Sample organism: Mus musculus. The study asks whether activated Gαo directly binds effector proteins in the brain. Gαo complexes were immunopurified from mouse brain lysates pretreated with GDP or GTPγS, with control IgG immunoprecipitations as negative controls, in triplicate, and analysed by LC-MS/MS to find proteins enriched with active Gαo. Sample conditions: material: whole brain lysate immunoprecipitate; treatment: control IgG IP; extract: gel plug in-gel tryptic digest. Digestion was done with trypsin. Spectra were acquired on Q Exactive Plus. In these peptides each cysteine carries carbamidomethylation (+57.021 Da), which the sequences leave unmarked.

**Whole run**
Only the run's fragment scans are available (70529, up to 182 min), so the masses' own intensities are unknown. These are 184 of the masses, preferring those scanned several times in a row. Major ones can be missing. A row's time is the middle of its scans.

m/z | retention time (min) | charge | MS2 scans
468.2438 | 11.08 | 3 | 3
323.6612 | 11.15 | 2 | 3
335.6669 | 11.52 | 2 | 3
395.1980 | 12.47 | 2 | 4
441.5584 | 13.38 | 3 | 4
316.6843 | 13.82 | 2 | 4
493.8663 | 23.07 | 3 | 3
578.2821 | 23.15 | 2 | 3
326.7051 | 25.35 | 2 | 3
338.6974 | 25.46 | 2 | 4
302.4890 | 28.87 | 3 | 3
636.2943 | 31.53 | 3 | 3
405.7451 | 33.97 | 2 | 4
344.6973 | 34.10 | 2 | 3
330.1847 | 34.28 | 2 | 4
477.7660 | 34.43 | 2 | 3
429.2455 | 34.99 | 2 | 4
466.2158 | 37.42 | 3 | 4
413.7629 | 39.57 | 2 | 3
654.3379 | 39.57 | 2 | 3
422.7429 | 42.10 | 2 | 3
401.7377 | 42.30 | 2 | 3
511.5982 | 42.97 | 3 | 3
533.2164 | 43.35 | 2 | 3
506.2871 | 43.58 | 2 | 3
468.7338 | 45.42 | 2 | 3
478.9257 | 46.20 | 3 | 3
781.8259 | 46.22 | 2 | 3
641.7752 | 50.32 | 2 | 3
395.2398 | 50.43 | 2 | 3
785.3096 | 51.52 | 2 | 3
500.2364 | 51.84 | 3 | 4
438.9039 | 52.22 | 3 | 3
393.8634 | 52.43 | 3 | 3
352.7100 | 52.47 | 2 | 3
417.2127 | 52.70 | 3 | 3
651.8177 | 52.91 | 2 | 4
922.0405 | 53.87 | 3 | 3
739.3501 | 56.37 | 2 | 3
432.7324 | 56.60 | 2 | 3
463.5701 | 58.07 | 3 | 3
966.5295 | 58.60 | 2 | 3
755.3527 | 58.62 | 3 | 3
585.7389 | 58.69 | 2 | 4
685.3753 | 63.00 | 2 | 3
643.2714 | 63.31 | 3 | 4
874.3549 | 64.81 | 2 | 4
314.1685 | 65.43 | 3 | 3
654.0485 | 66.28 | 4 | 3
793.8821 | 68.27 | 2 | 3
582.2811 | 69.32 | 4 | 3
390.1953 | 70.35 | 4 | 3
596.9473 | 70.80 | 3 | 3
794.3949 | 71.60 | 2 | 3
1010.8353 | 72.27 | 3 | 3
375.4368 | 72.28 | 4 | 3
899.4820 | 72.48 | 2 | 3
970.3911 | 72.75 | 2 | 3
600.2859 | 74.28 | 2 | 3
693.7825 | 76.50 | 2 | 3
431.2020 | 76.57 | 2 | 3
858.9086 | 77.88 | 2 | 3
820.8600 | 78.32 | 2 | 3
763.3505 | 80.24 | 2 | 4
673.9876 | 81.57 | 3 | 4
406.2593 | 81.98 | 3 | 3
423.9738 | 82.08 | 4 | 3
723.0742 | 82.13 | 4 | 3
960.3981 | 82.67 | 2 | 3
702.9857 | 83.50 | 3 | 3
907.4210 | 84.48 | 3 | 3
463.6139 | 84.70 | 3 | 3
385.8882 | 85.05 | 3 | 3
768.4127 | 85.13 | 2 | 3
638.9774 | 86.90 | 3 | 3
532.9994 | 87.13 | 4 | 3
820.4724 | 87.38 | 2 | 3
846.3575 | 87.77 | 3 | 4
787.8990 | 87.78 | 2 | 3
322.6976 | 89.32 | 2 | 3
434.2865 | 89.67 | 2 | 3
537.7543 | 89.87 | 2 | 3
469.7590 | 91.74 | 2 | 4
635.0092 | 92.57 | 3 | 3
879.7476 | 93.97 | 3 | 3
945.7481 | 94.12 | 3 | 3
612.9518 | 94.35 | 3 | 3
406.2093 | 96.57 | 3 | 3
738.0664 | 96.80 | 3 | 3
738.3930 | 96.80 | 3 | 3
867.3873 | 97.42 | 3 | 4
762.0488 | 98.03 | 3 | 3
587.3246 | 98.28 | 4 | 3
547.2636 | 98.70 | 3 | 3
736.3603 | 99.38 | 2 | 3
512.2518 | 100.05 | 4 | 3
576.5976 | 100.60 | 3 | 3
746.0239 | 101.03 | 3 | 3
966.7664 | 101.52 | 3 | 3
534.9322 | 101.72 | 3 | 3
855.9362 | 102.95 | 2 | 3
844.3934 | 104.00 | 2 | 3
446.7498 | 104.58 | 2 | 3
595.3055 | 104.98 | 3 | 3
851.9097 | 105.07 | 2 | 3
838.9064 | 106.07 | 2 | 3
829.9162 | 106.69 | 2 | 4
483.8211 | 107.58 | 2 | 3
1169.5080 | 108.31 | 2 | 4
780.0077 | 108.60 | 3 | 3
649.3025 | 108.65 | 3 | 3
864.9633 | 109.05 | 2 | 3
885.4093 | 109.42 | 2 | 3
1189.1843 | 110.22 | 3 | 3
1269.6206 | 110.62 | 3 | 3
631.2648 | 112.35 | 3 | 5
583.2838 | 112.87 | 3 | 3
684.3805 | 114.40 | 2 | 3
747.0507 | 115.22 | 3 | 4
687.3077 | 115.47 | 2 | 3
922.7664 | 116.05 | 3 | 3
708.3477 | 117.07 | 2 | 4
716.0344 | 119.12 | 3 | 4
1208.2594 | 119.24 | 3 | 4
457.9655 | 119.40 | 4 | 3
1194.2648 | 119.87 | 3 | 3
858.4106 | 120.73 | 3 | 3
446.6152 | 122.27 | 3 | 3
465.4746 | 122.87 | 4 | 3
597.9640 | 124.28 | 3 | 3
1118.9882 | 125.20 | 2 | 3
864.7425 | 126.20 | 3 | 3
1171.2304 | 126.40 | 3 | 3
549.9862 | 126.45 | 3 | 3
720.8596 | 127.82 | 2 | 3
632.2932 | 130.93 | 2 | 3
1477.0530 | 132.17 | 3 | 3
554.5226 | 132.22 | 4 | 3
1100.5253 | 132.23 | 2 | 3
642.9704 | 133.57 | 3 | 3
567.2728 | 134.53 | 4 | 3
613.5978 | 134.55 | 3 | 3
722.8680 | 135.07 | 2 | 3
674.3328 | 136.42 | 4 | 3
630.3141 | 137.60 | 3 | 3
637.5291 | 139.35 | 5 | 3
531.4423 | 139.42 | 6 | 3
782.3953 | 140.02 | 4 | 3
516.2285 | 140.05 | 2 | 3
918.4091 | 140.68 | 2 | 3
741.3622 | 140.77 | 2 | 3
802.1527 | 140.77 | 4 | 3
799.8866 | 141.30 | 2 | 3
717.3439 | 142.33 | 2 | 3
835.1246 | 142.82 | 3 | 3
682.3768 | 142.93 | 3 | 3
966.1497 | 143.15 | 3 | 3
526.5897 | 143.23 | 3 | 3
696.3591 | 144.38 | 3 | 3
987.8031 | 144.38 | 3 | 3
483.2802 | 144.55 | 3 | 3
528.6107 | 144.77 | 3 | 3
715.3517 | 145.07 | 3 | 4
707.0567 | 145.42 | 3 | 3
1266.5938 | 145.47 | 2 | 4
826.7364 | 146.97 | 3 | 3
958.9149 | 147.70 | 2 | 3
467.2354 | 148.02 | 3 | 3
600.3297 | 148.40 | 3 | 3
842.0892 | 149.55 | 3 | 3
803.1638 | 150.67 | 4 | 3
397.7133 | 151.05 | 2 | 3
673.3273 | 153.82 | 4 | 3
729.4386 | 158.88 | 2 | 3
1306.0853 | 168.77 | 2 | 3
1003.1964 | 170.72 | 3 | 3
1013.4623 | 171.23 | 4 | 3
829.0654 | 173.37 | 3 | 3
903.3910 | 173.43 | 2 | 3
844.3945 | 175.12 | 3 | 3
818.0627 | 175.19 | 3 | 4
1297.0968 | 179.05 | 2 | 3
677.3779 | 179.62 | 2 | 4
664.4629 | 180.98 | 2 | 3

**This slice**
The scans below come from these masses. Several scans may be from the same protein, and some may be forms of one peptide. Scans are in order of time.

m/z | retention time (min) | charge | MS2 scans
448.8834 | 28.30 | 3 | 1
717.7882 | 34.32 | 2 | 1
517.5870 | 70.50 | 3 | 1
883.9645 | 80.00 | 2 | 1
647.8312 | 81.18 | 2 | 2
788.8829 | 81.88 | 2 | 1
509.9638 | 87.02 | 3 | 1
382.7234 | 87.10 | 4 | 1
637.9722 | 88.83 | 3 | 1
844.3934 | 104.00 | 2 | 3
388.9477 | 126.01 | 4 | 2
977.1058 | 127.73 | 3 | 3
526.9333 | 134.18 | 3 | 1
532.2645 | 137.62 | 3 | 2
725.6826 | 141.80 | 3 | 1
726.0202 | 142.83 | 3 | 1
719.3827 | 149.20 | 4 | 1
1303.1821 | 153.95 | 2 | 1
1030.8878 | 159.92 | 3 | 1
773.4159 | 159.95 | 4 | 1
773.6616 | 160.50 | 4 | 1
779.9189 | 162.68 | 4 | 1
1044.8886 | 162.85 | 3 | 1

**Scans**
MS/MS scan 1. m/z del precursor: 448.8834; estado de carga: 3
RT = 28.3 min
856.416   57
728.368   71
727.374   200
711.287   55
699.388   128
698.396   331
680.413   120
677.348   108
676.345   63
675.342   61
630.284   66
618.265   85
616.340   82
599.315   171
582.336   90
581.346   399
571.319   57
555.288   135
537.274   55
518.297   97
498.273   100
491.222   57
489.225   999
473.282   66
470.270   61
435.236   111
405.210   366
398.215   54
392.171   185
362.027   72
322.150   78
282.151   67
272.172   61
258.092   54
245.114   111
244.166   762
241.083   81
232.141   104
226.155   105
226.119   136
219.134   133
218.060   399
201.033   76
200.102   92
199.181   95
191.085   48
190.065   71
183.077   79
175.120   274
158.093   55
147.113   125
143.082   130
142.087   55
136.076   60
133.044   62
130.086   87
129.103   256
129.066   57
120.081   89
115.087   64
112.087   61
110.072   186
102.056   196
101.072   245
Assignment: [+26.0157]-VRDTTQEPCGR
Chance of being right: 0.70
Competing matches: another sequence or form, probability 0.30
From: Ankyrin-2 (Ank2, Q8C8R3), if the peptide is right
Explained peaks: {"y4": 489.225, "y1": 175.120, "immonium Q": 101.072, "b6": 727.374, "immonium E": 102.056, "y3": 392.171, "b5": 599.315, "y4++": 245.114, "y2": 232.141, "b4": 498.273, "y5": 618.265, "immonium C(cam)": 133.044, "a4": 470.270, "immonium R-NH3": 112.087, "a5": 571.319, "b7": 856.416, "y1-NH3": 158.093}

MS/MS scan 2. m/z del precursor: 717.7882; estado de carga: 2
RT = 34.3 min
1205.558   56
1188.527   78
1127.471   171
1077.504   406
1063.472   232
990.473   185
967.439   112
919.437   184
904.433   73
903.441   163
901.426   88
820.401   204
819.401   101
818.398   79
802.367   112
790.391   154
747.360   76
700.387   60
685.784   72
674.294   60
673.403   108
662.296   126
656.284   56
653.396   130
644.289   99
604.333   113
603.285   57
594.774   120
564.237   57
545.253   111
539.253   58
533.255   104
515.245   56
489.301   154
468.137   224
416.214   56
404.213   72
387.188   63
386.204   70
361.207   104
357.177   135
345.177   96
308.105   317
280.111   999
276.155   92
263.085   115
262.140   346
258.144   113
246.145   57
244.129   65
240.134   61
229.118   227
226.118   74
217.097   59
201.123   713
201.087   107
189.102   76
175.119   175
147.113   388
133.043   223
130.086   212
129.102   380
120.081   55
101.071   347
Assignment: CFCM[+15.9949]TDDKVDK
Chance of being right: 0.99
Competing matches: nothing close
From: Ankyrin-2 (Ank2, Q8C8R3)
Explained peaks: {"a2": 280.111, "y1": 147.113, "y1-H2O": 129.102, "y2": 262.140, "b2": 308.105, "y9-CH4SO": 1063.472, "b3": 468.137, "a1": 133.043, "y1-NH3": 130.086, "y7": 820.401, "y9": 1127.471, "y8-CH4SO": 903.441, "y4": 489.301, "y5": 604.333, "y8": 967.439, "y3": 361.207, "parent-CH4SO++": 685.784, "y2-H2O": 244.129, "y9++": 564.237, "immonium F": 120.081}

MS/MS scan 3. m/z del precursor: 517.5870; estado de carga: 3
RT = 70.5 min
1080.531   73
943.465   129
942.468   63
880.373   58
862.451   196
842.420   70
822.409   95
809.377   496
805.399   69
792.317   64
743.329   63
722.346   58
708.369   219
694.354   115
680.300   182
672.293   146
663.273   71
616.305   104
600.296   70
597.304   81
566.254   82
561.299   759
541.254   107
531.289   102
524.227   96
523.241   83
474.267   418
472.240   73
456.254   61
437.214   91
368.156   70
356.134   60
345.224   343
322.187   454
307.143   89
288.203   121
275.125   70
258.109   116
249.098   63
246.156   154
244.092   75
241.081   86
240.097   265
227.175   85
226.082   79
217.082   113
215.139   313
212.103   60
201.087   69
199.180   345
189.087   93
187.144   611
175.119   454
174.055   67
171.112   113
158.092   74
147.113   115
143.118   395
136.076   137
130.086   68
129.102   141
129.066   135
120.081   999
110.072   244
Assignment: TLEQQENFSEVAR
Chance of being right: 0.99
Competing matches: nothing close
From: Ankyrin-2 (Ank2, Q8C8R3)
Explained peaks: {"immonium F": 120.081, "y5": 561.299, "a2": 187.144, "y1": 175.119, "y4": 474.267, "VA-CO internal": 143.118, "y3": 345.224, "b2": 215.139, "EQ-H2O internal": 240.097, "y6": 708.369, "y2": 246.156, "EQ internal": 258.109, "SE internal": 217.082, "VA internal": 171.112, "y7": 822.409, "SE-CO internal": 189.087, "EN-H2O internal": 226.082, "EN internal": 244.092, "y1-NH3": 158.092, "b4": 472.240, "b5": 600.296, "y4-H2O": 456.254}

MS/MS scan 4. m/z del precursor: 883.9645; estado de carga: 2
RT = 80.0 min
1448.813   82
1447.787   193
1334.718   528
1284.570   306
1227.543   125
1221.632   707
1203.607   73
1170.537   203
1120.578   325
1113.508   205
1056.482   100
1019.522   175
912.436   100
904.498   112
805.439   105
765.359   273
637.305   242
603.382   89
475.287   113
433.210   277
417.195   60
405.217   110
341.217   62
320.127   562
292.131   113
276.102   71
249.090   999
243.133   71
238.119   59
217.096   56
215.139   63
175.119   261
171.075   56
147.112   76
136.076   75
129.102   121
Assignment: M[+15.9949]TAILTTDVSDKAGSLK
Chance of being right: 0.99
Competing matches: nothing close
From: Ankyrin-2 (Ank2, Q8C8R3)
Explained peaks: {"b2": 249.090, "y12": 1221.632, "b3": 320.127, "y13": 1334.718, "y11": 1120.578, "b4": 433.210, "y14": 1447.787, "y10": 1019.522, "y1-H2O": 129.102, "y5": 475.287, "a3": 292.131, "y9": 904.498, "a4": 405.217, "y8": 805.439, "y6": 603.382, "y1": 147.112, "y12-H2O": 1203.607, "LT internal": 215.139, "TTDV internal": 417.195}

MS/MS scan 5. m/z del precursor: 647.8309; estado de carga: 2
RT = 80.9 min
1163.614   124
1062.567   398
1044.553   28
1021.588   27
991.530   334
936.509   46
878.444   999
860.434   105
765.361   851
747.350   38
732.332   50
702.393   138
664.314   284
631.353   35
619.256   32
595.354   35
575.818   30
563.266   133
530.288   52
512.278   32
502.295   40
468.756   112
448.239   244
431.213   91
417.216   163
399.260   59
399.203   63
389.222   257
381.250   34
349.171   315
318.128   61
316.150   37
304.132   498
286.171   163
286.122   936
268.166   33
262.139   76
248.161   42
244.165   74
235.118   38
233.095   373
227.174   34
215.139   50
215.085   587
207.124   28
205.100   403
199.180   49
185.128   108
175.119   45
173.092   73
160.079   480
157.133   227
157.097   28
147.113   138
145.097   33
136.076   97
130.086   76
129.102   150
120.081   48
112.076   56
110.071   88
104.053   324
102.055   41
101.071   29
Assignment: MTAILTTDVSDK
Chance of being right: 0.99
Competing matches: nothing close
From: Ankyrin-2 (Ank2, Q8C8R3)
Explained peaks: {"y8": 878.444, "b3-H2O": 286.122, "y7": 765.361, "b2-H2O": 215.085, "b3": 304.132, "a2": 205.100, "y10": 1062.567, "b2": 233.095, "y9": 991.530, "immonium M": 104.053, "y3": 349.171, "y6": 664.314, "a4": 389.222, "y4": 448.239, "AI-CO internal": 157.133, "b4": 417.216, "y1-H2O": 129.102, "y1": 147.113, "y5": 563.266, "y11": 1163.614, "AI internal": 185.128, "y8-H2O": 860.434, "y4-NH3": 431.213, "y1-NH3": 130.086, "y2": 262.139, "TA internal": 173.092, "b4-H2O": 399.203, "TTD internal": 318.128, "TAIL internal": 399.260, "LT internal": 215.139, "IL-CO internal": 199.180, "y7-H2O": 747.350, "TDV internal": 316.150, "b6": 631.353, "IL internal": 227.174, "TA-CO internal": 145.097, "y10-H2O": 1044.553}

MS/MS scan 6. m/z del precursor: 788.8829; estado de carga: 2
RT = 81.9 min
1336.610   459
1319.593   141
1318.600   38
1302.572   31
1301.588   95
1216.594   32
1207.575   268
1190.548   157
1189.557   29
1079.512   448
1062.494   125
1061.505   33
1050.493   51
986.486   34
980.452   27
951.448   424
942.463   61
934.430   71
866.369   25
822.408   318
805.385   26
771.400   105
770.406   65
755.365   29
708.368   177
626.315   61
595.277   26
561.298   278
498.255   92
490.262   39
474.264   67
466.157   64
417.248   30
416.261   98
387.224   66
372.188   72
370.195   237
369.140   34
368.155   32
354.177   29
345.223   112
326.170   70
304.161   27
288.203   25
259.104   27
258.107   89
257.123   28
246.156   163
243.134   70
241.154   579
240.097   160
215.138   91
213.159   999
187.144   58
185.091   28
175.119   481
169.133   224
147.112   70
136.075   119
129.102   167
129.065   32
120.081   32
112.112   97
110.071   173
Against scan 3, the neutral mass is about 26.01 Da heavier. Recurring here: scan 3's y1, y2, y3, y4, y5, y6 and y7. Moved by the same mass: scan 3's b2 to 241.154, b4 to 498.255, b5 to 626.315.
Assignment: [+26.0157]-TLEQQENFSEVAR
Chance of being right: 0.65
Competing matches: another sequence or form, probability 0.35
From: Ankyrin-2 (Ank2, Q8C8R3), if the peptide is right
Explained peaks: {"a2": 213.159, "b2": 241.154, "y1": 175.119, "y11": 1336.610, "y9": 1079.512, "y8": 951.448, "y7": 822.408, "y5": 561.298, "y10": 1207.575, "b3": 370.195, "y6": 708.368, "y2": 246.156, "EQ-H2O internal": 240.097, "y10-NH3": 1190.548, "y11-NH3": 1319.593, "y9-NH3": 1062.494, "y3": 345.223, "b4": 498.255, "LE-CO internal": 215.138, "EQ internal": 258.107, "y8-NH3": 934.430, "LE internal": 243.134, "y4": 474.264, "b5": 626.315, "y11-H2O": 1318.600, "y9-H2O": 1061.505, "immonium F": 120.081, "b6": 755.365, "y10-H2O": 1189.557, "QQ internal": 257.123, "y10-H2O++": 595.277, "y7-NH3": 805.385}

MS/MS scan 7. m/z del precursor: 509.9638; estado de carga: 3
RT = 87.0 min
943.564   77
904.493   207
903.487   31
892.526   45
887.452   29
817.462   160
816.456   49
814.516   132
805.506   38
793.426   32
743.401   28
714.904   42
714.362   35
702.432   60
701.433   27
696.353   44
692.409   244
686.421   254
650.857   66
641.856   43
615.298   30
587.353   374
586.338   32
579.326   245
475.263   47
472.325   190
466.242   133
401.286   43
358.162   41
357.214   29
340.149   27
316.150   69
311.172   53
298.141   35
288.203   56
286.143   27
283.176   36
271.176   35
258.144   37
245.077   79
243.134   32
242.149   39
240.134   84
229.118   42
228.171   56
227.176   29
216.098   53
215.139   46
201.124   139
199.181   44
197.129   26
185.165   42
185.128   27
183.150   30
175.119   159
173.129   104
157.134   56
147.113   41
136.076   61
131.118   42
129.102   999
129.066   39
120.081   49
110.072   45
Assignment: VKEDLEKVN[+0.9840]AILR
Chance of being right: 0.99
Competing matches: nothing close
From: Ankyrin-2 (Ank2, Q8C8R3)
Explained peaks: {"y5": 587.353, "y6": 686.421, "y4": 472.325, "y1": 175.119, "y7": 814.516, "y8": 943.564, "y11++": 650.857, "y2": 288.203, "b2": 228.171, "b6-H2O": 696.353, "y11-H2O++": 641.856, "y3": 401.286, "y12++": 714.904, "EDL internal": 358.162, "b6": 714.362, "y2-NH3": 271.176, "y10++": 586.338, "b3": 357.214, "EDL-H2O internal": 340.149, "VN[+0.9840]A internal": 286.143}

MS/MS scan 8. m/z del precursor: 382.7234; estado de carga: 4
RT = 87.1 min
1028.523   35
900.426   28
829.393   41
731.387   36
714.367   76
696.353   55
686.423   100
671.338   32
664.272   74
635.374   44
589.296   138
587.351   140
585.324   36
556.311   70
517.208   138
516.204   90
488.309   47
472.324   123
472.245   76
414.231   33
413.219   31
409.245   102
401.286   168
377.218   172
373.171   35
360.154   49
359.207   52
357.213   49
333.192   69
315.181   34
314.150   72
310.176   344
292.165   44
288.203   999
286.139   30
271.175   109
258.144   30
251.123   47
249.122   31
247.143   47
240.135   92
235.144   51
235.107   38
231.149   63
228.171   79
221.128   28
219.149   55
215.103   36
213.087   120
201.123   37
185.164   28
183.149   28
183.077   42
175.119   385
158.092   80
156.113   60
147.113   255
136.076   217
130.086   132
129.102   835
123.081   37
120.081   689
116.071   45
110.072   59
Same neutral mass as scan 7, at another charge and at about the same time. Recurring here: that scan's b3, b6, y1, y2, y3, y4, y5 and y6.
Assignment: VKEDLEKVN[+0.9840]AILR
Chance of being right: 0.98
Competing matches: nothing close
From: Ankyrin-2 (Ank2, Q8C8R3)
Explained peaks: {"y2": 288.203, "y1": 175.119, "y3": 401.286, "y5": 587.351, "y4": 472.324, "y2-NH3": 271.175, "y6": 686.423, "y1-NH3": 158.092, "b2": 228.171, "b4": 472.245, "b6": 714.367, "b6-H2O": 696.353, "b3": 357.213, "b5": 585.324, "KED internal": 373.171, "b11+++": 414.231, "b7-NH3++": 413.219, "VN[+0.9840]A internal": 286.139}

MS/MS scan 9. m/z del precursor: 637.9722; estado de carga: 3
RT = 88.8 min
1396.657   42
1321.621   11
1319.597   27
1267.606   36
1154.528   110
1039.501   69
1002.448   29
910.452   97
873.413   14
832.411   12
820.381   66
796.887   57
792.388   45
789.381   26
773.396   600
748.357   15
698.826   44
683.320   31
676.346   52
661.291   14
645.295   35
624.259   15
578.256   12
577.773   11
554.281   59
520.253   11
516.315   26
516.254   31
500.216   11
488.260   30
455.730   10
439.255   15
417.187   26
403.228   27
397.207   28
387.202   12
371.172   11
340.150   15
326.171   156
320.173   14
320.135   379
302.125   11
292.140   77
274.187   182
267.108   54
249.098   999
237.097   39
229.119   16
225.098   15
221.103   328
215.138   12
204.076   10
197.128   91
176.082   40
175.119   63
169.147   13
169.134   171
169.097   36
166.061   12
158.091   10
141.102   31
Assignment: [-17.0265]-QHAPVEIDEHPCIEVR
Chance of being right: 0.99
Competing matches: nothing close
From: Ankyrin-2 (Ank2, Q8C8R3)
Explained peaks: {"b2": 249.098, "y6": 773.396, "b3": 320.135, "a2": 221.103, "y2": 274.187, "PV-CO internal": 169.134, "PVE internal": 326.171, "y9": 1154.528, "y7": 910.452, "PV internal": 197.128, "a3": 292.140, "y8": 1039.501, "y1": 175.119, "PVEID internal": 554.281, "y13++": 796.887, "EH internal": 267.108, "y5": 676.346, "y11++": 698.826, "y11": 1396.657, "AP internal": 169.097, "y10": 1267.606, "b6": 645.295, "AP-CO internal": 141.102, "b5": 516.254, "PVEIDE internal": 683.320, "a5": 488.260, "b9": 1002.448, "APVE internal": 397.207, "y3": 403.228, "b4": 417.187, "y4": 516.315, "VE internal": 229.119, "PVEI internal": 439.255, "y12++": 748.357, "b8": 873.413, "y6++": 387.202, "y14++": 832.411, "b3-H2O": 302.125, "y8++": 520.253, "y9++": 577.773, "PCI internal": 371.172, "PCIE internal": 500.216, "y1-NH3": 158.091, "y7++": 455.730}

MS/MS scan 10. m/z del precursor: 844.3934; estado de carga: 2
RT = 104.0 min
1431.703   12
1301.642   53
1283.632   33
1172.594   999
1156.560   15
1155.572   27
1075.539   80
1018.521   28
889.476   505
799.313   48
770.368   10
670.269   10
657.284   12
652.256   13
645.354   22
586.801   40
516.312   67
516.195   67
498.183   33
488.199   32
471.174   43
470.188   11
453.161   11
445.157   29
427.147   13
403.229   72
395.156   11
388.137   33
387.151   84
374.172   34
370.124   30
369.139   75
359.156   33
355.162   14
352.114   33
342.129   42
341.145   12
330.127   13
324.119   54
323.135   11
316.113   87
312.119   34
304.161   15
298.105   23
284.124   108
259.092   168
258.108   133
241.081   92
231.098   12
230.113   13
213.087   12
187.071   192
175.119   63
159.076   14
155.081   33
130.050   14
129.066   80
Assignment: AGEEEPGEPFEIVER
Chance of being right: 0.99
Competing matches: nothing close
From: Ankyrin-2 (Ank2, Q8C8R3)
Explained peaks: {"y10": 1172.594, "y7": 889.476, "GE internal": 187.071, "EE internal": 259.092, "b3": 258.108, "EPG internal": 284.124, "EE-H2O internal": 241.081, "GEE internal": 316.113, "b4": 387.151, "y9": 1075.539, "b2": 129.066, "b4-H2O": 369.139, "y3": 403.229, "y4": 516.312, "b5": 516.195, "y1": 175.119, "y11": 1301.642, "b8": 799.313, "y10++": 586.801, "EPF internal": 374.172, "PG internal": 155.081, "y11-H2O": 1283.632, "a4": 359.156, "EEE internal": 388.137, "b5-H2O": 498.183, "a5": 488.199, "EEE-H2O internal": 370.124, "GEEE internal": 445.157, "y8": 1018.521, "y10-NH3": 1155.572, "GEE-H2O internal": 298.105, "y5": 645.354, "y2": 304.161, "GE-CO internal": 159.076, "a3": 230.113, "b7-H2O": 652.256, "EE-CO internal": 231.098, "PGEPFE internal": 657.284, "b7": 670.269}

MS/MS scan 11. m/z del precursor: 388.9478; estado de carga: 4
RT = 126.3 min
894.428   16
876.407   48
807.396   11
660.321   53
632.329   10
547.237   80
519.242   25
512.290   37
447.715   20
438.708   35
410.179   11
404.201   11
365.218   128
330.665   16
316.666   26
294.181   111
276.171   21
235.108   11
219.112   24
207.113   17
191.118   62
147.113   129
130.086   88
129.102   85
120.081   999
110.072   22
Assignment: SGQHHIFSFFAFK
Chance of being right: 0.99
Competing matches: nothing close
From: Ankyrin-2 (Ank2, Q8C8R3)
Explained peaks: {"immonium F": 120.081, "y1": 147.113, "y3": 365.218, "y2": 294.181, "y1-NH3": 130.086, "y1-H2O": 129.102, "b5": 547.237, "FA-CO internal": 191.118, "b6": 660.321, "b8-H2O": 876.407, "y4": 512.290, "b8-H2O++": 438.708, "a5": 519.242, "FA internal": 219.112, "immonium H": 110.072, "y2-H2O": 276.171, "b8++": 447.715, "FS-CO internal": 207.113, "b6++": 330.665, "b8": 894.428, "b4": 410.179, "FS internal": 235.108, "b7": 807.396, "b7++": 404.201, "y10-NH3++": 632.329}

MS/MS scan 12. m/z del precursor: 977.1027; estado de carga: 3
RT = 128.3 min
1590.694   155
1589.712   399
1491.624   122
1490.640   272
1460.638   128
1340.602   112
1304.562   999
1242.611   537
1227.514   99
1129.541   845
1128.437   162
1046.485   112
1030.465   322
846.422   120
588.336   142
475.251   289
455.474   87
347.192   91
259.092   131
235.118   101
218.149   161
Assignment: SSQSERELEEEWVIVS[+79.9663]DEEIQEAK
Chance of being right: 0.90
Competing matches: nothing close
From: Ankyrin-2 (Ank2, Q8C8R3)
Explained peaks: {"b11": 1304.562, "y10-H3PO4": 1129.541, "b13": 1589.712, "y9-H3PO4": 1030.465, "y4": 475.251, "b12": 1490.640, "y9": 1128.437, "y2": 218.149, "y5": 588.336, "EE internal": 259.092, "y7": 846.422, "b9": 1046.485, "y11": 1340.602, "y10": 1227.514, "y3": 347.192}

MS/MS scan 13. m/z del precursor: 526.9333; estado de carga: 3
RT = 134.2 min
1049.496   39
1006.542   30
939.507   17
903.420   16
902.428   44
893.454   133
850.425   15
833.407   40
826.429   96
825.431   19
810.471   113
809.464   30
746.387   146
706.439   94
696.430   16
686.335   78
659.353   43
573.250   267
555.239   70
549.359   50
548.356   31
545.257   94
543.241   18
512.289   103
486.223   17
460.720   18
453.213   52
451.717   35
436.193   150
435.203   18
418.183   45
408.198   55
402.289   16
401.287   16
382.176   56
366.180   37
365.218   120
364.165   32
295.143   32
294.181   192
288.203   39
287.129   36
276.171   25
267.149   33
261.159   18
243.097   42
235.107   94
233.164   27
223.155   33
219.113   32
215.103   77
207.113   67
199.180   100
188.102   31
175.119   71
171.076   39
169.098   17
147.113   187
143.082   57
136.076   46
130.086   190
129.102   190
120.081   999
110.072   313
Relative to scan 11, the neutral mass is about 26.02 Da heavier. Recurring here: scan 11's y1, y2, y3 and y4. Shifted by that mass, divided by the ion's charge: that scan's b4 to 436.193, b5 to 573.250, b6 to 686.335, b7 to 833.407, b8++ to 460.720.
Assignment: [+26.0157]-SGQHHIFSFFAFK
Chance of being right: 0.90
Competing matches: nothing close
From: Ankyrin-2 (Ank2, Q8C8R3)
Explained peaks: {"immonium F": 120.081, "immonium H": 110.072, "b5": 573.250, "y2": 294.181, "y1-NH3": 130.086, "y1-H2O": 129.102, "y1": 147.113, "b4": 436.193, "y6": 746.387, "y7": 893.454, "y3": 365.218, "y4": 512.289, "a5": 545.257, "FS internal": 235.107, "b6": 686.335, "b5-H2O": 555.239, "FS-CO internal": 207.113, "a2": 143.082, "FSF internal": 382.176, "b7-H2O++": 408.198, "SFFA internal": 453.213, "b4-H2O": 418.183, "b8-H2O": 902.428, "y5": 659.353, "b7": 833.407, "b9-H2O": 1049.496, "b2": 171.076, "FFA internal": 366.180, "b5++": 287.129, "b8-H2O++": 451.717, "FF-CO internal": 267.149, "FA internal": 219.113, "FSF-H2O internal": 364.165, "FF internal": 295.143, "y8": 1006.542, "IF-CO internal": 233.164, "y2-H2O": 276.171, "b8++": 460.720, "IF internal": 261.159}

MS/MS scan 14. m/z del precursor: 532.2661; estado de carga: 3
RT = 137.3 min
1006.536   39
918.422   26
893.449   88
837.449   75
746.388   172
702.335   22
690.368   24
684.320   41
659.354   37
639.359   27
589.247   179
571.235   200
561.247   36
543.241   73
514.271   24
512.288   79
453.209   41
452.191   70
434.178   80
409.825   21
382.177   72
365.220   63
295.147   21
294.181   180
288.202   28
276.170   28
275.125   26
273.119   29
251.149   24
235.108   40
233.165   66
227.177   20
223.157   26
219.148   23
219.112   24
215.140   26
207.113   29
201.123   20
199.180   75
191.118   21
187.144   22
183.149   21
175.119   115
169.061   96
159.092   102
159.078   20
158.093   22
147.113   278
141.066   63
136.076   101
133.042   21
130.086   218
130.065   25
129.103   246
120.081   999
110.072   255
Relative to scan 11, this peptide measures about 42.01 Da heavier. Recurring here: scan 11's y1, y2, y3 and y4. Moved by the same mass: that scan's b4 to 452.191, b5 to 589.247, b6 to 702.335.
Assignment: [+42.0106]-SGQHHIFSFFAFK
Chance of being right: 0.90
Competing matches: nothing close
From: Ankyrin-2 (Ank2, Q8C8R3)
Explained peaks: {"immonium F": 120.081, "y1": 147.113, "immonium H": 110.072, "y1-H2O": 129.103, "y1-NH3": 130.086, "b5-H2O": 571.235, "y2": 294.181, "b5": 589.247, "y6": 746.388, "b2-H2O": 169.061, "y7": 893.449, "b4-H2O": 434.178, "y4": 512.288, "FSF internal": 382.177, "b4": 452.191, "y3": 365.220, "b6-H2O": 684.320, "FS internal": 235.108, "y8": 1006.536, "y5": 659.354, "FS-CO internal": 207.113, "y2-H2O": 276.170, "HH internal": 275.125, "b8-H2O": 918.422, "HI-CO internal": 223.157, "HI internal": 251.149, "FA internal": 219.112, "b6": 702.335, "FA-CO internal": 191.118, "a2": 159.078}

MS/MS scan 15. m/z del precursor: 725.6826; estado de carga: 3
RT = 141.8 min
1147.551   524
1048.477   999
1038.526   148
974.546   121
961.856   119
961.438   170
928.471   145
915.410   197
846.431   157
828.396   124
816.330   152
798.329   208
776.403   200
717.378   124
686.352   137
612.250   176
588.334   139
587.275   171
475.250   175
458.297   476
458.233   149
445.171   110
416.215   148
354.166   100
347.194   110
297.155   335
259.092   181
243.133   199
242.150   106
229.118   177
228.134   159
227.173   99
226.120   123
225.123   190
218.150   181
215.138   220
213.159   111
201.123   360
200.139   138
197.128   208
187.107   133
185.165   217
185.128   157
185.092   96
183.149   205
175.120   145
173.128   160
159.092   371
Against scan 12, this peptide measures about 754.26 Da lighter. Shared peaks include that scan's y2, y3, y4 and y5.
Assignment: ELEEEWVIVSDEEIQEAK
Chance of being right: 0.99
Competing matches: nothing close
From: Ankyrin-2 (Ank2, Q8C8R3)
Explained peaks: {"y9": 1048.477, "y10": 1147.551, "immonium W": 159.092, "y2-NH3": 201.123, "a2": 215.138, "VI-CO internal": 185.165, "b6-H2O": 798.329, "b2": 243.133, "b7": 915.410, "b2-H2O": 225.123, "y2": 218.150, "EE internal": 259.092, "b5-H2O": 612.250, "y4": 475.250, "y8": 961.438, "b6": 816.330, "y5": 588.334, "y2-H2O": 200.139, "VS internal": 187.107, "y6": 717.378, "VI internal": 213.159, "y3": 347.194, "EEW internal": 445.171, "IQ internal": 242.150, "b3-H2O": 354.166}

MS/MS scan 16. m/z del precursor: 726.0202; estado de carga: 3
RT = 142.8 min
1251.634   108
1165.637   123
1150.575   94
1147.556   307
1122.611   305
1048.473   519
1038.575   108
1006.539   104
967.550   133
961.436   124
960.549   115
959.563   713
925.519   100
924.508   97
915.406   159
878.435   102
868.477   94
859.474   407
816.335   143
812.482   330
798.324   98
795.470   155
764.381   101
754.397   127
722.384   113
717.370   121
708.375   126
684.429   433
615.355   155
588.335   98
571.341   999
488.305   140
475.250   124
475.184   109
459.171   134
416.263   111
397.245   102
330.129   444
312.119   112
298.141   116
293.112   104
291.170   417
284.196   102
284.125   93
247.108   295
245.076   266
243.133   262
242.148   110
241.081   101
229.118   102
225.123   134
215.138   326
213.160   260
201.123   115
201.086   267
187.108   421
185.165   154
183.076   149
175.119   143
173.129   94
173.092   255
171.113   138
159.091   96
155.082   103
Assignment: ELEEEWVIVSDEEIQEAK with an M+1 precursor
Chance of being right: 0.99
Competing matches: nothing close
From: Ankyrin-2 (Ank2, Q8C8R3)
Explained peaks: {"y9": 1048.473, "a2": 215.138, "y10": 1147.556, "b2": 243.133, "b7": 915.406, "b6": 816.335, "b2-H2O": 225.123, "y8": 961.436, "y4": 475.250, "y6": 717.370, "y2-NH3": 201.123, "y13-H2O++": 764.381, "y5": 588.335, "b6-H2O": 798.324, "immonium W": 159.091}

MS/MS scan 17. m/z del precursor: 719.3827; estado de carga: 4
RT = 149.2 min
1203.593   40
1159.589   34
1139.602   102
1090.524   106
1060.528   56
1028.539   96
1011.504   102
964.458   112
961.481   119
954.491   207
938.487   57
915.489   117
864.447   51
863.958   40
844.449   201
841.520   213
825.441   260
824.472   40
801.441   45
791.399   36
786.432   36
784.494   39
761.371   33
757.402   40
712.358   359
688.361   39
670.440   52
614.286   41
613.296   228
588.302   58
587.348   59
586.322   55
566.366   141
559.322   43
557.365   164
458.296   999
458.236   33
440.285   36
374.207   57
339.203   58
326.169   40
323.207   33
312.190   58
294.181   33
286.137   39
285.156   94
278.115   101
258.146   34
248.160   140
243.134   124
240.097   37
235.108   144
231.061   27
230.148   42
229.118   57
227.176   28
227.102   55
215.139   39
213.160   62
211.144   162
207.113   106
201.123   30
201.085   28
Assignment: [+26.0157]-SRDVEVLEGKPIYVDCFGNLVPLTK
Chance of being right: 0.80
Competing matches: another sequence or form, probability 0.20
From: Ankyrin-2 (Ank2, Q8C8R3), if the peptide is right
Explained peaks: {"y4": 458.296, "b6": 712.358, "b7": 825.441, "b5": 613.296, "y8": 841.520, "b8": 954.491, "y5": 557.365, "PI internal": 211.144, "y2": 248.160, "LE internal": 243.134, "b10": 1139.602, "b9": 1011.504, "GNL internal": 285.156, "VL internal": 213.160, "PLT internal": 312.190, "PIYVD internal": 588.302, "VE internal": 229.118, "PIY internal": 374.207, "y6": 670.440, "y2-H2O": 230.148, "b15++": 863.958, "y8-NH3": 824.472, "y7": 784.494, "LT internal": 215.139, "y4-H2O": 440.285, "b20++": 1159.589, "PLT-H2O internal": 294.181, "VE-CO internal": 201.123}

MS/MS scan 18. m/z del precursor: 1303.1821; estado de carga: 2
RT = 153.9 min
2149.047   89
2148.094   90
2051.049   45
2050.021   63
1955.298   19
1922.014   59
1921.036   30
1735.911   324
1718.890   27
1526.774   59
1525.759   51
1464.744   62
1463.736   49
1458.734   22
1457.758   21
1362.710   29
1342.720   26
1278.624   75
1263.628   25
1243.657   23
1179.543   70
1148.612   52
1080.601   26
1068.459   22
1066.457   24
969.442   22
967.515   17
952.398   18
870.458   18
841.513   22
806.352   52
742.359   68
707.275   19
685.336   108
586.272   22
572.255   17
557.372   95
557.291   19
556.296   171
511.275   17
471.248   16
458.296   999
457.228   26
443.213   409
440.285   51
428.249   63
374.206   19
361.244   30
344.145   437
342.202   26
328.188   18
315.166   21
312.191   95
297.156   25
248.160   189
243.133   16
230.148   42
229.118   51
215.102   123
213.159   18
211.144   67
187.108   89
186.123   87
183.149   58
Assignment: DVEVLEGKPIYVDCFGNLVPLTK
Chance of being right: 0.99
Competing matches: nothing close
From: Ankyrin-2 (Ank2, Q8C8R3)
Explained peaks: {"y4": 458.296, "b3": 344.145, "b4": 443.213, "y15": 1735.911, "y2": 248.160, "b5": 556.296, "b2": 215.102, "b6": 685.336, "PLT internal": 312.191, "y5": 557.372, "b19": 2148.094, "a2": 187.108, "GK internal": 186.123, "b7": 742.359, "PI internal": 211.144, "LEGK internal": 428.249, "y13 13C": 1526.774, "PI-CO internal": 183.149, "y10": 1148.612, "VE internal": 229.118, "y13": 1525.759, "y4-H2O": 440.285, "y2-H2O": 230.148, "y17": 1921.036, "y3": 361.244, "y12": 1362.710, "y15-NH3": 1718.890, "EVL internal": 342.202, "b12": 1342.720, "b10": 1080.601, "EGK-H2O internal": 297.156, "y11": 1263.628, "b11": 1243.657, "y8": 841.513, "EGK internal": 315.166, "b13": 1457.758, "PIY internal": 374.206, "VEV internal": 328.188, "b8": 870.458, "VL internal": 213.159, "b9": 967.515, "LE internal": 243.133, "EVLE internal": 471.248}

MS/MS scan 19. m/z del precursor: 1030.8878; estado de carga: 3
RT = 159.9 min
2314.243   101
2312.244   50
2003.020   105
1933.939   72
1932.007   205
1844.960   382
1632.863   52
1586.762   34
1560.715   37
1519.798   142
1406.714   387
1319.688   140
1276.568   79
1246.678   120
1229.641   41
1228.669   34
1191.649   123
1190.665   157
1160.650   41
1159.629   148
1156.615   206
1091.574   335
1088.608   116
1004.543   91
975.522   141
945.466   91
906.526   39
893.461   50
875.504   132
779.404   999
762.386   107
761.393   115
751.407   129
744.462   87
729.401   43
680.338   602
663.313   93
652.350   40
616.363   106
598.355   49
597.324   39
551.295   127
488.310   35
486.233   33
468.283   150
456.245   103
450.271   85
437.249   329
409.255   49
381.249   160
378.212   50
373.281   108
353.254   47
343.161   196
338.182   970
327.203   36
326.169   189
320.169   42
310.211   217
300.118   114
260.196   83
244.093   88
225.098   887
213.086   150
Assignment: SHLVNEVPVLASPDLLSEVSEMKQDLIK
Chance of being right: 0.99
Competing matches: nothing close
From: Ankyrin-2 (Ank2, Q8C8R3)
Explained peaks: {"b7": 779.404, "b3": 338.182, "b2": 225.098, "b6": 680.338, "y12": 1406.714, "y16": 1844.960, "y9": 1091.574, "b4": 437.249, "PVL internal": 310.211, "y21++": 1156.615, "y17": 1932.007, "VNE internal": 343.161, "EVP internal": 326.169, "PVLA internal": 381.249, "PVLAS internal": 468.283, "PD internal": 213.086, "b11": 1159.629, "y13": 1519.798, "b9": 975.522, "y11": 1319.688, "y7": 875.504, "y13-H2O++": 751.407, "b5": 551.295, "b12": 1246.678, "b10": 1088.608, "b7-H2O": 761.393, "SPD internal": 300.118, "y3": 373.281, "b7-NH3": 762.386, "y5": 616.363, "y18": 2003.020, "LVNE internal": 456.245, "b6-NH3": 663.313, "y8": 1004.543, "NE internal": 244.093, "y6": 744.462, "y2": 260.196, "y14": 1632.863, "y21": 2312.244, "y5-H2O": 598.355, "a4": 409.255, "b3-H2O": 320.169, "b12-NH3": 1229.641, "LVN internal": 327.203, "y4": 488.310, "b12-H2O": 1228.669}

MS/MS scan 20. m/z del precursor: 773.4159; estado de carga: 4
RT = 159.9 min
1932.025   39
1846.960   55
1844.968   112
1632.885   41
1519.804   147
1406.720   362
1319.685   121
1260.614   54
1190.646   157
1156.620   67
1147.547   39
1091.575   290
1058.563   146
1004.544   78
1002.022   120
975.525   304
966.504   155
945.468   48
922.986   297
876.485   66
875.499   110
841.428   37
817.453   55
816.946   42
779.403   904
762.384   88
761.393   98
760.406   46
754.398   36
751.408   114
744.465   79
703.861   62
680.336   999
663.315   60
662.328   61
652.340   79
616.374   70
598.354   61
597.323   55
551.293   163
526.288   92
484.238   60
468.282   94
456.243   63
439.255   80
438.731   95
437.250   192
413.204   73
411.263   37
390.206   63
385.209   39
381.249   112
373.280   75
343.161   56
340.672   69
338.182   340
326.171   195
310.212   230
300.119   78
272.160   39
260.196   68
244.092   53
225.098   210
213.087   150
Same neutral mass as scan 19, at another charge and at about the same time. The peaks in common include scan 19's y8, y9, y11, y12, y13, y14, y16 and y21++.
Assignment: SHLVNEVPVLASPDLLSEVSEMKQDLIK
Chance of being right: 0.99
Competing matches: nothing close
From: Ankyrin-2 (Ank2, Q8C8R3)
Explained peaks: {"b6": 680.336, "b7": 779.403, "y12": 1406.720, "b3": 338.182, "b9": 975.525, "y16++": 922.986, "y9": 1091.575, "PVL internal": 310.212, "b2": 225.098, "EVP internal": 326.171, "b4": 437.250, "b5": 551.293, "y10": 1190.646, "y17++": 966.504, "PD internal": 213.087, "y13": 1519.804, "y19++": 1058.563, "y11": 1319.685, "y18++": 1002.022, "a7": 751.408, "y16": 1844.968, "PVLA internal": 381.249, "y7": 875.499, "b7-H2O": 761.393, "b8++": 438.731, "PVLAS internal": 468.282, "PDLLS internal": 526.288, "b7-NH3": 762.384, "PDLL internal": 439.255, "y6": 744.465, "a6": 652.340, "SPD internal": 300.119, "y8": 1004.544, "y3": 373.280, "SPDL internal": 413.204, "b6++": 340.672, "y2": 260.196, "y21++": 1156.620, "b7++": 390.206, "LVNE internal": 456.243, "y12++": 703.861, "y5-H2O": 598.354, "b6-H2O": 662.328, "b6-NH3": 663.315, "VNE internal": 343.161, "y14++ 13C": 817.453, "NE internal": 244.092, "y13++": 760.406, "y14++": 816.946, "y14": 1632.885, "LAS internal": 272.160}

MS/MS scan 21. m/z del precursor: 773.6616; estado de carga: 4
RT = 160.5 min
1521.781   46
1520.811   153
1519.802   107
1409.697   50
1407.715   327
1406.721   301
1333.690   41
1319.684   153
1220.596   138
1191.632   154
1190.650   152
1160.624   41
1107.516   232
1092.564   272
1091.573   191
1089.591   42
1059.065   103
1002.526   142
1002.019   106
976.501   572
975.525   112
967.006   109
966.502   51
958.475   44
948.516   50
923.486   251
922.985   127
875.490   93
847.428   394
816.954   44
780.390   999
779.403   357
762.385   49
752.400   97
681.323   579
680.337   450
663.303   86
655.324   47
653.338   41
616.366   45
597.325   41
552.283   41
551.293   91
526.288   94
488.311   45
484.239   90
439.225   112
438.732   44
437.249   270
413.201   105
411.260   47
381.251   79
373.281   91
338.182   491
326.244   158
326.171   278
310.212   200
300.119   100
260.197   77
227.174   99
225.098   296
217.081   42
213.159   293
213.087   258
Compared with scan 19, this peptide measures about 0.98 Da heavier. The peaks in common include that scan's y2, y3, y4, y5, y9, y11, y12 and y13. Shifted by that mass: that scan's b5 to 552.283, b6 to 681.323, b7 to 780.390, b9 to 976.501, b10 to 1089.591.
Assignment: SHLVN[+0.9840]EVPVLASPDLLSEVSEMKQDLIK
Chance of being right: 0.70
Competing matches: another sequence or form, probability 0.30
From: Ankyrin-2 (Ank2, Q8C8R3), if the peptide is right
Explained peaks: {"b7": 780.390, "b6": 681.323, "b9": 976.501, "b3": 338.182, "b26-H2O++": 1407.715, "y12": 1406.721, "b2": 225.098, "LV internal": 213.159, "EVP internal": 326.171, "b4": 437.249, "PD internal": 213.087, "y16++ 13C": 923.486, "PVL internal": 310.212, "y9": 1091.573, "y13 13C": 1520.811, "y11": 1319.684, "y10": 1190.650, "y18++ 13C": 1002.526, "y16++": 922.985, "b8++": 439.225, "y17++ 13C": 967.006, "y13": 1519.802, "y18++": 1002.019, "SPDL internal": 413.201, "SPD internal": 300.119, "LL internal": 227.174, "PDLLS internal": 526.288, "y3": 373.281, "b6-H2O": 663.303, "PVLA internal": 381.251, "y2": 260.197, "y17++": 966.502, "a9": 948.516, "b7-H2O": 762.385, "y4": 488.311, "y5": 616.366, "y14++": 816.954, "SE internal": 217.081, "b10": 1089.591, "b11": 1160.624, "b5": 552.283}

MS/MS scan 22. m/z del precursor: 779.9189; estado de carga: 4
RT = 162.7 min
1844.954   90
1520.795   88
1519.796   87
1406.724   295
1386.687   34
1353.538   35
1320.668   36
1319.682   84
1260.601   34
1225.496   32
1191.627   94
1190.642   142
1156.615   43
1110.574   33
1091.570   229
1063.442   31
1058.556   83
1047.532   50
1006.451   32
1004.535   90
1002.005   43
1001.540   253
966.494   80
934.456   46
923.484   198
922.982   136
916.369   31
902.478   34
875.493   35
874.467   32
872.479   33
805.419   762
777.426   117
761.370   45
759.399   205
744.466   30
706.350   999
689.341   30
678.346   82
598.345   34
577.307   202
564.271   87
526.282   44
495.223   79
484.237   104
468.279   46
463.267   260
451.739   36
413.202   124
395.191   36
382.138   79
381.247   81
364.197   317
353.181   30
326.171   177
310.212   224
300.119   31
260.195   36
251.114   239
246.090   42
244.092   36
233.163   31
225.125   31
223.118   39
Compared with scan 19, this peptide measures about 26.00 Da heavier. Recurring here: scan 19's y7, y8, y9, y11, y12, y13, y16 and y21++. Moved by the same mass: that scan's b3 to 364.197, b5 to 577.307, b6 to 706.350, b7 to 805.419, b9 to 1001.540.
Assignment: [+26.0157]-SHLVNEVPVLASPDLLSEVSEMKQDLIK
Chance of being right: 0.90
Competing matches: nothing close
From: Ankyrin-2 (Ank2, Q8C8R3)
Explained peaks: {"b6": 706.350, "b7": 805.419, "b3": 364.197, "y12": 1406.724, "b4": 463.267, "b9": 1001.540, "b2": 251.114, "y9": 1091.570, "PVL internal": 310.212, "b5": 577.307, "y16++ 13C": 923.484, "EVP internal": 326.171, "y10": 1190.642, "y16++": 922.982, "SPDL internal": 413.202, "a7": 777.426, "y16": 1844.954, "y8": 1004.535, "y13 13C": 1520.795, "y13": 1519.796, "y11": 1319.682, "y19++": 1058.556, "PVLA internal": 381.247, "y17++": 966.494, "PVLAS internal": 468.279, "PDLLS internal": 526.282, "y21++": 1156.615, "y18++": 1002.005, "a2": 223.118, "y2": 260.195, "b8++": 451.739, "NE internal": 244.092, "y7": 875.493, "b8": 902.478, "y5-H2O": 598.345, "y15++": 874.467, "SPD internal": 300.119, "y6": 744.466}

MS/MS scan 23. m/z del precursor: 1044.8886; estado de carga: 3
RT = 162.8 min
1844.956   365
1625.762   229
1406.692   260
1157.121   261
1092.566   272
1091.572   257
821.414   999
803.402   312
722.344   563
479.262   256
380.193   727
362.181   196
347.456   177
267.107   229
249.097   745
Assignment: [+42.0106]-SHLVNEVPVLASPDLLSEVSEMKQDLIK
Chance of being right: 0.40
Competing matches: another sequence or form, probability 0.60
From: Ankyrin-2 (Ank2, Q8C8R3), if the peptide is right
Explained peaks: {"b7": 821.414, "b2-H2O": 249.097, "b3": 380.193, "b6": 722.344, "y16": 1844.956, "b7-H2O": 803.402, "y9 13C": 1092.566, "y12": 1406.692, "y9": 1091.572, "b4": 479.262, "b2": 267.107, "b3-H2O": 362.181}

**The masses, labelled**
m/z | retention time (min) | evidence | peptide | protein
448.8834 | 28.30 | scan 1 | [+26.0157]-VRDTTQEPCGR (uncertain) | Ank2, if the peptide is right
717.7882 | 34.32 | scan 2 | CFCM[+15.9949]TDDKVDK | Ank2
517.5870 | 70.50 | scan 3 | TLEQQENFSEVAR | Ank2
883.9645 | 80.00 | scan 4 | M[+15.9949]TAILTTDVSDKAGSLK | Ank2
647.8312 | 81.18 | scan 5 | MTAILTTDVSDK | Ank2
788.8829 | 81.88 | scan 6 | [+26.0157]-TLEQQENFSEVAR (uncertain) | Ank2, if the peptide is right
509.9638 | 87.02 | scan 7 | VKEDLEKVN[+0.9840]AILR | Ank2
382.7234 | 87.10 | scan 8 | VKEDLEKVN[+0.9840]AILR | Ank2
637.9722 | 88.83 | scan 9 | [-17.0265]-QHAPVEIDEHPCIEVR | Ank2
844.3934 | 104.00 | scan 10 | AGEEEPGEPFEIVER | Ank2
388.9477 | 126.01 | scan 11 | SGQHHIFSFFAFK | Ank2
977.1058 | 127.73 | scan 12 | SSQSERELEEEWVIVS[+79.9663]DEEIQEAK | Ank2
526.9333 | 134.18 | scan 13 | [+26.0157]-SGQHHIFSFFAFK | Ank2
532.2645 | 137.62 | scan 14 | [+42.0106]-SGQHHIFSFFAFK | Ank2
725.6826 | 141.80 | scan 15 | ELEEEWVIVSDEEIQEAK | Ank2
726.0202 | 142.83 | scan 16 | ELEEEWVIVSDEEIQEAK with an M+1 precursor | Ank2
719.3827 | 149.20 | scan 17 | [+26.0157]-SRDVEVLEGKPIYVDCFGNLVPLTK (uncertain) | Ank2, if the peptide is right
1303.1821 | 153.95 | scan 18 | DVEVLEGKPIYVDCFGNLVPLTK | Ank2
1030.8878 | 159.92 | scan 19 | SHLVNEVPVLASPDLLSEVSEMKQDLIK | Ank2
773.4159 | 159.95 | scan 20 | SHLVNEVPVLASPDLLSEVSEMKQDLIK | Ank2
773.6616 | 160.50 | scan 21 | SHLVN[+0.9840]EVPVLASPDLLSEVSEMKQDLIK (uncertain) | Ank2, if the peptide is right
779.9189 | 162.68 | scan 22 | [+26.0157]-SHLVNEVPVLASPDLLSEVSEMKQDLIK | Ank2
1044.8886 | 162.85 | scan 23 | [+42.0106]-SHLVNEVPVLASPDLLSEVSEMKQDLIK (only a guess) | Ank2, if the peptide is right

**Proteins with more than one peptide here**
- Scans 2, 3, 4, 5, 7, 8, 9, 10, 11, 12, 13, 14, 15, 16, 18, 19, 20 and 22: 12 peptides of Ankyrin-2 (Ank2, Q8C8R3). These scans cover residues 1313-1336, 1339-1374, 1456-1500, 1507-1534 and 1547-1586 of its 3898 residues. Scans 1, 6, 17, 21 and 23 may belong here too.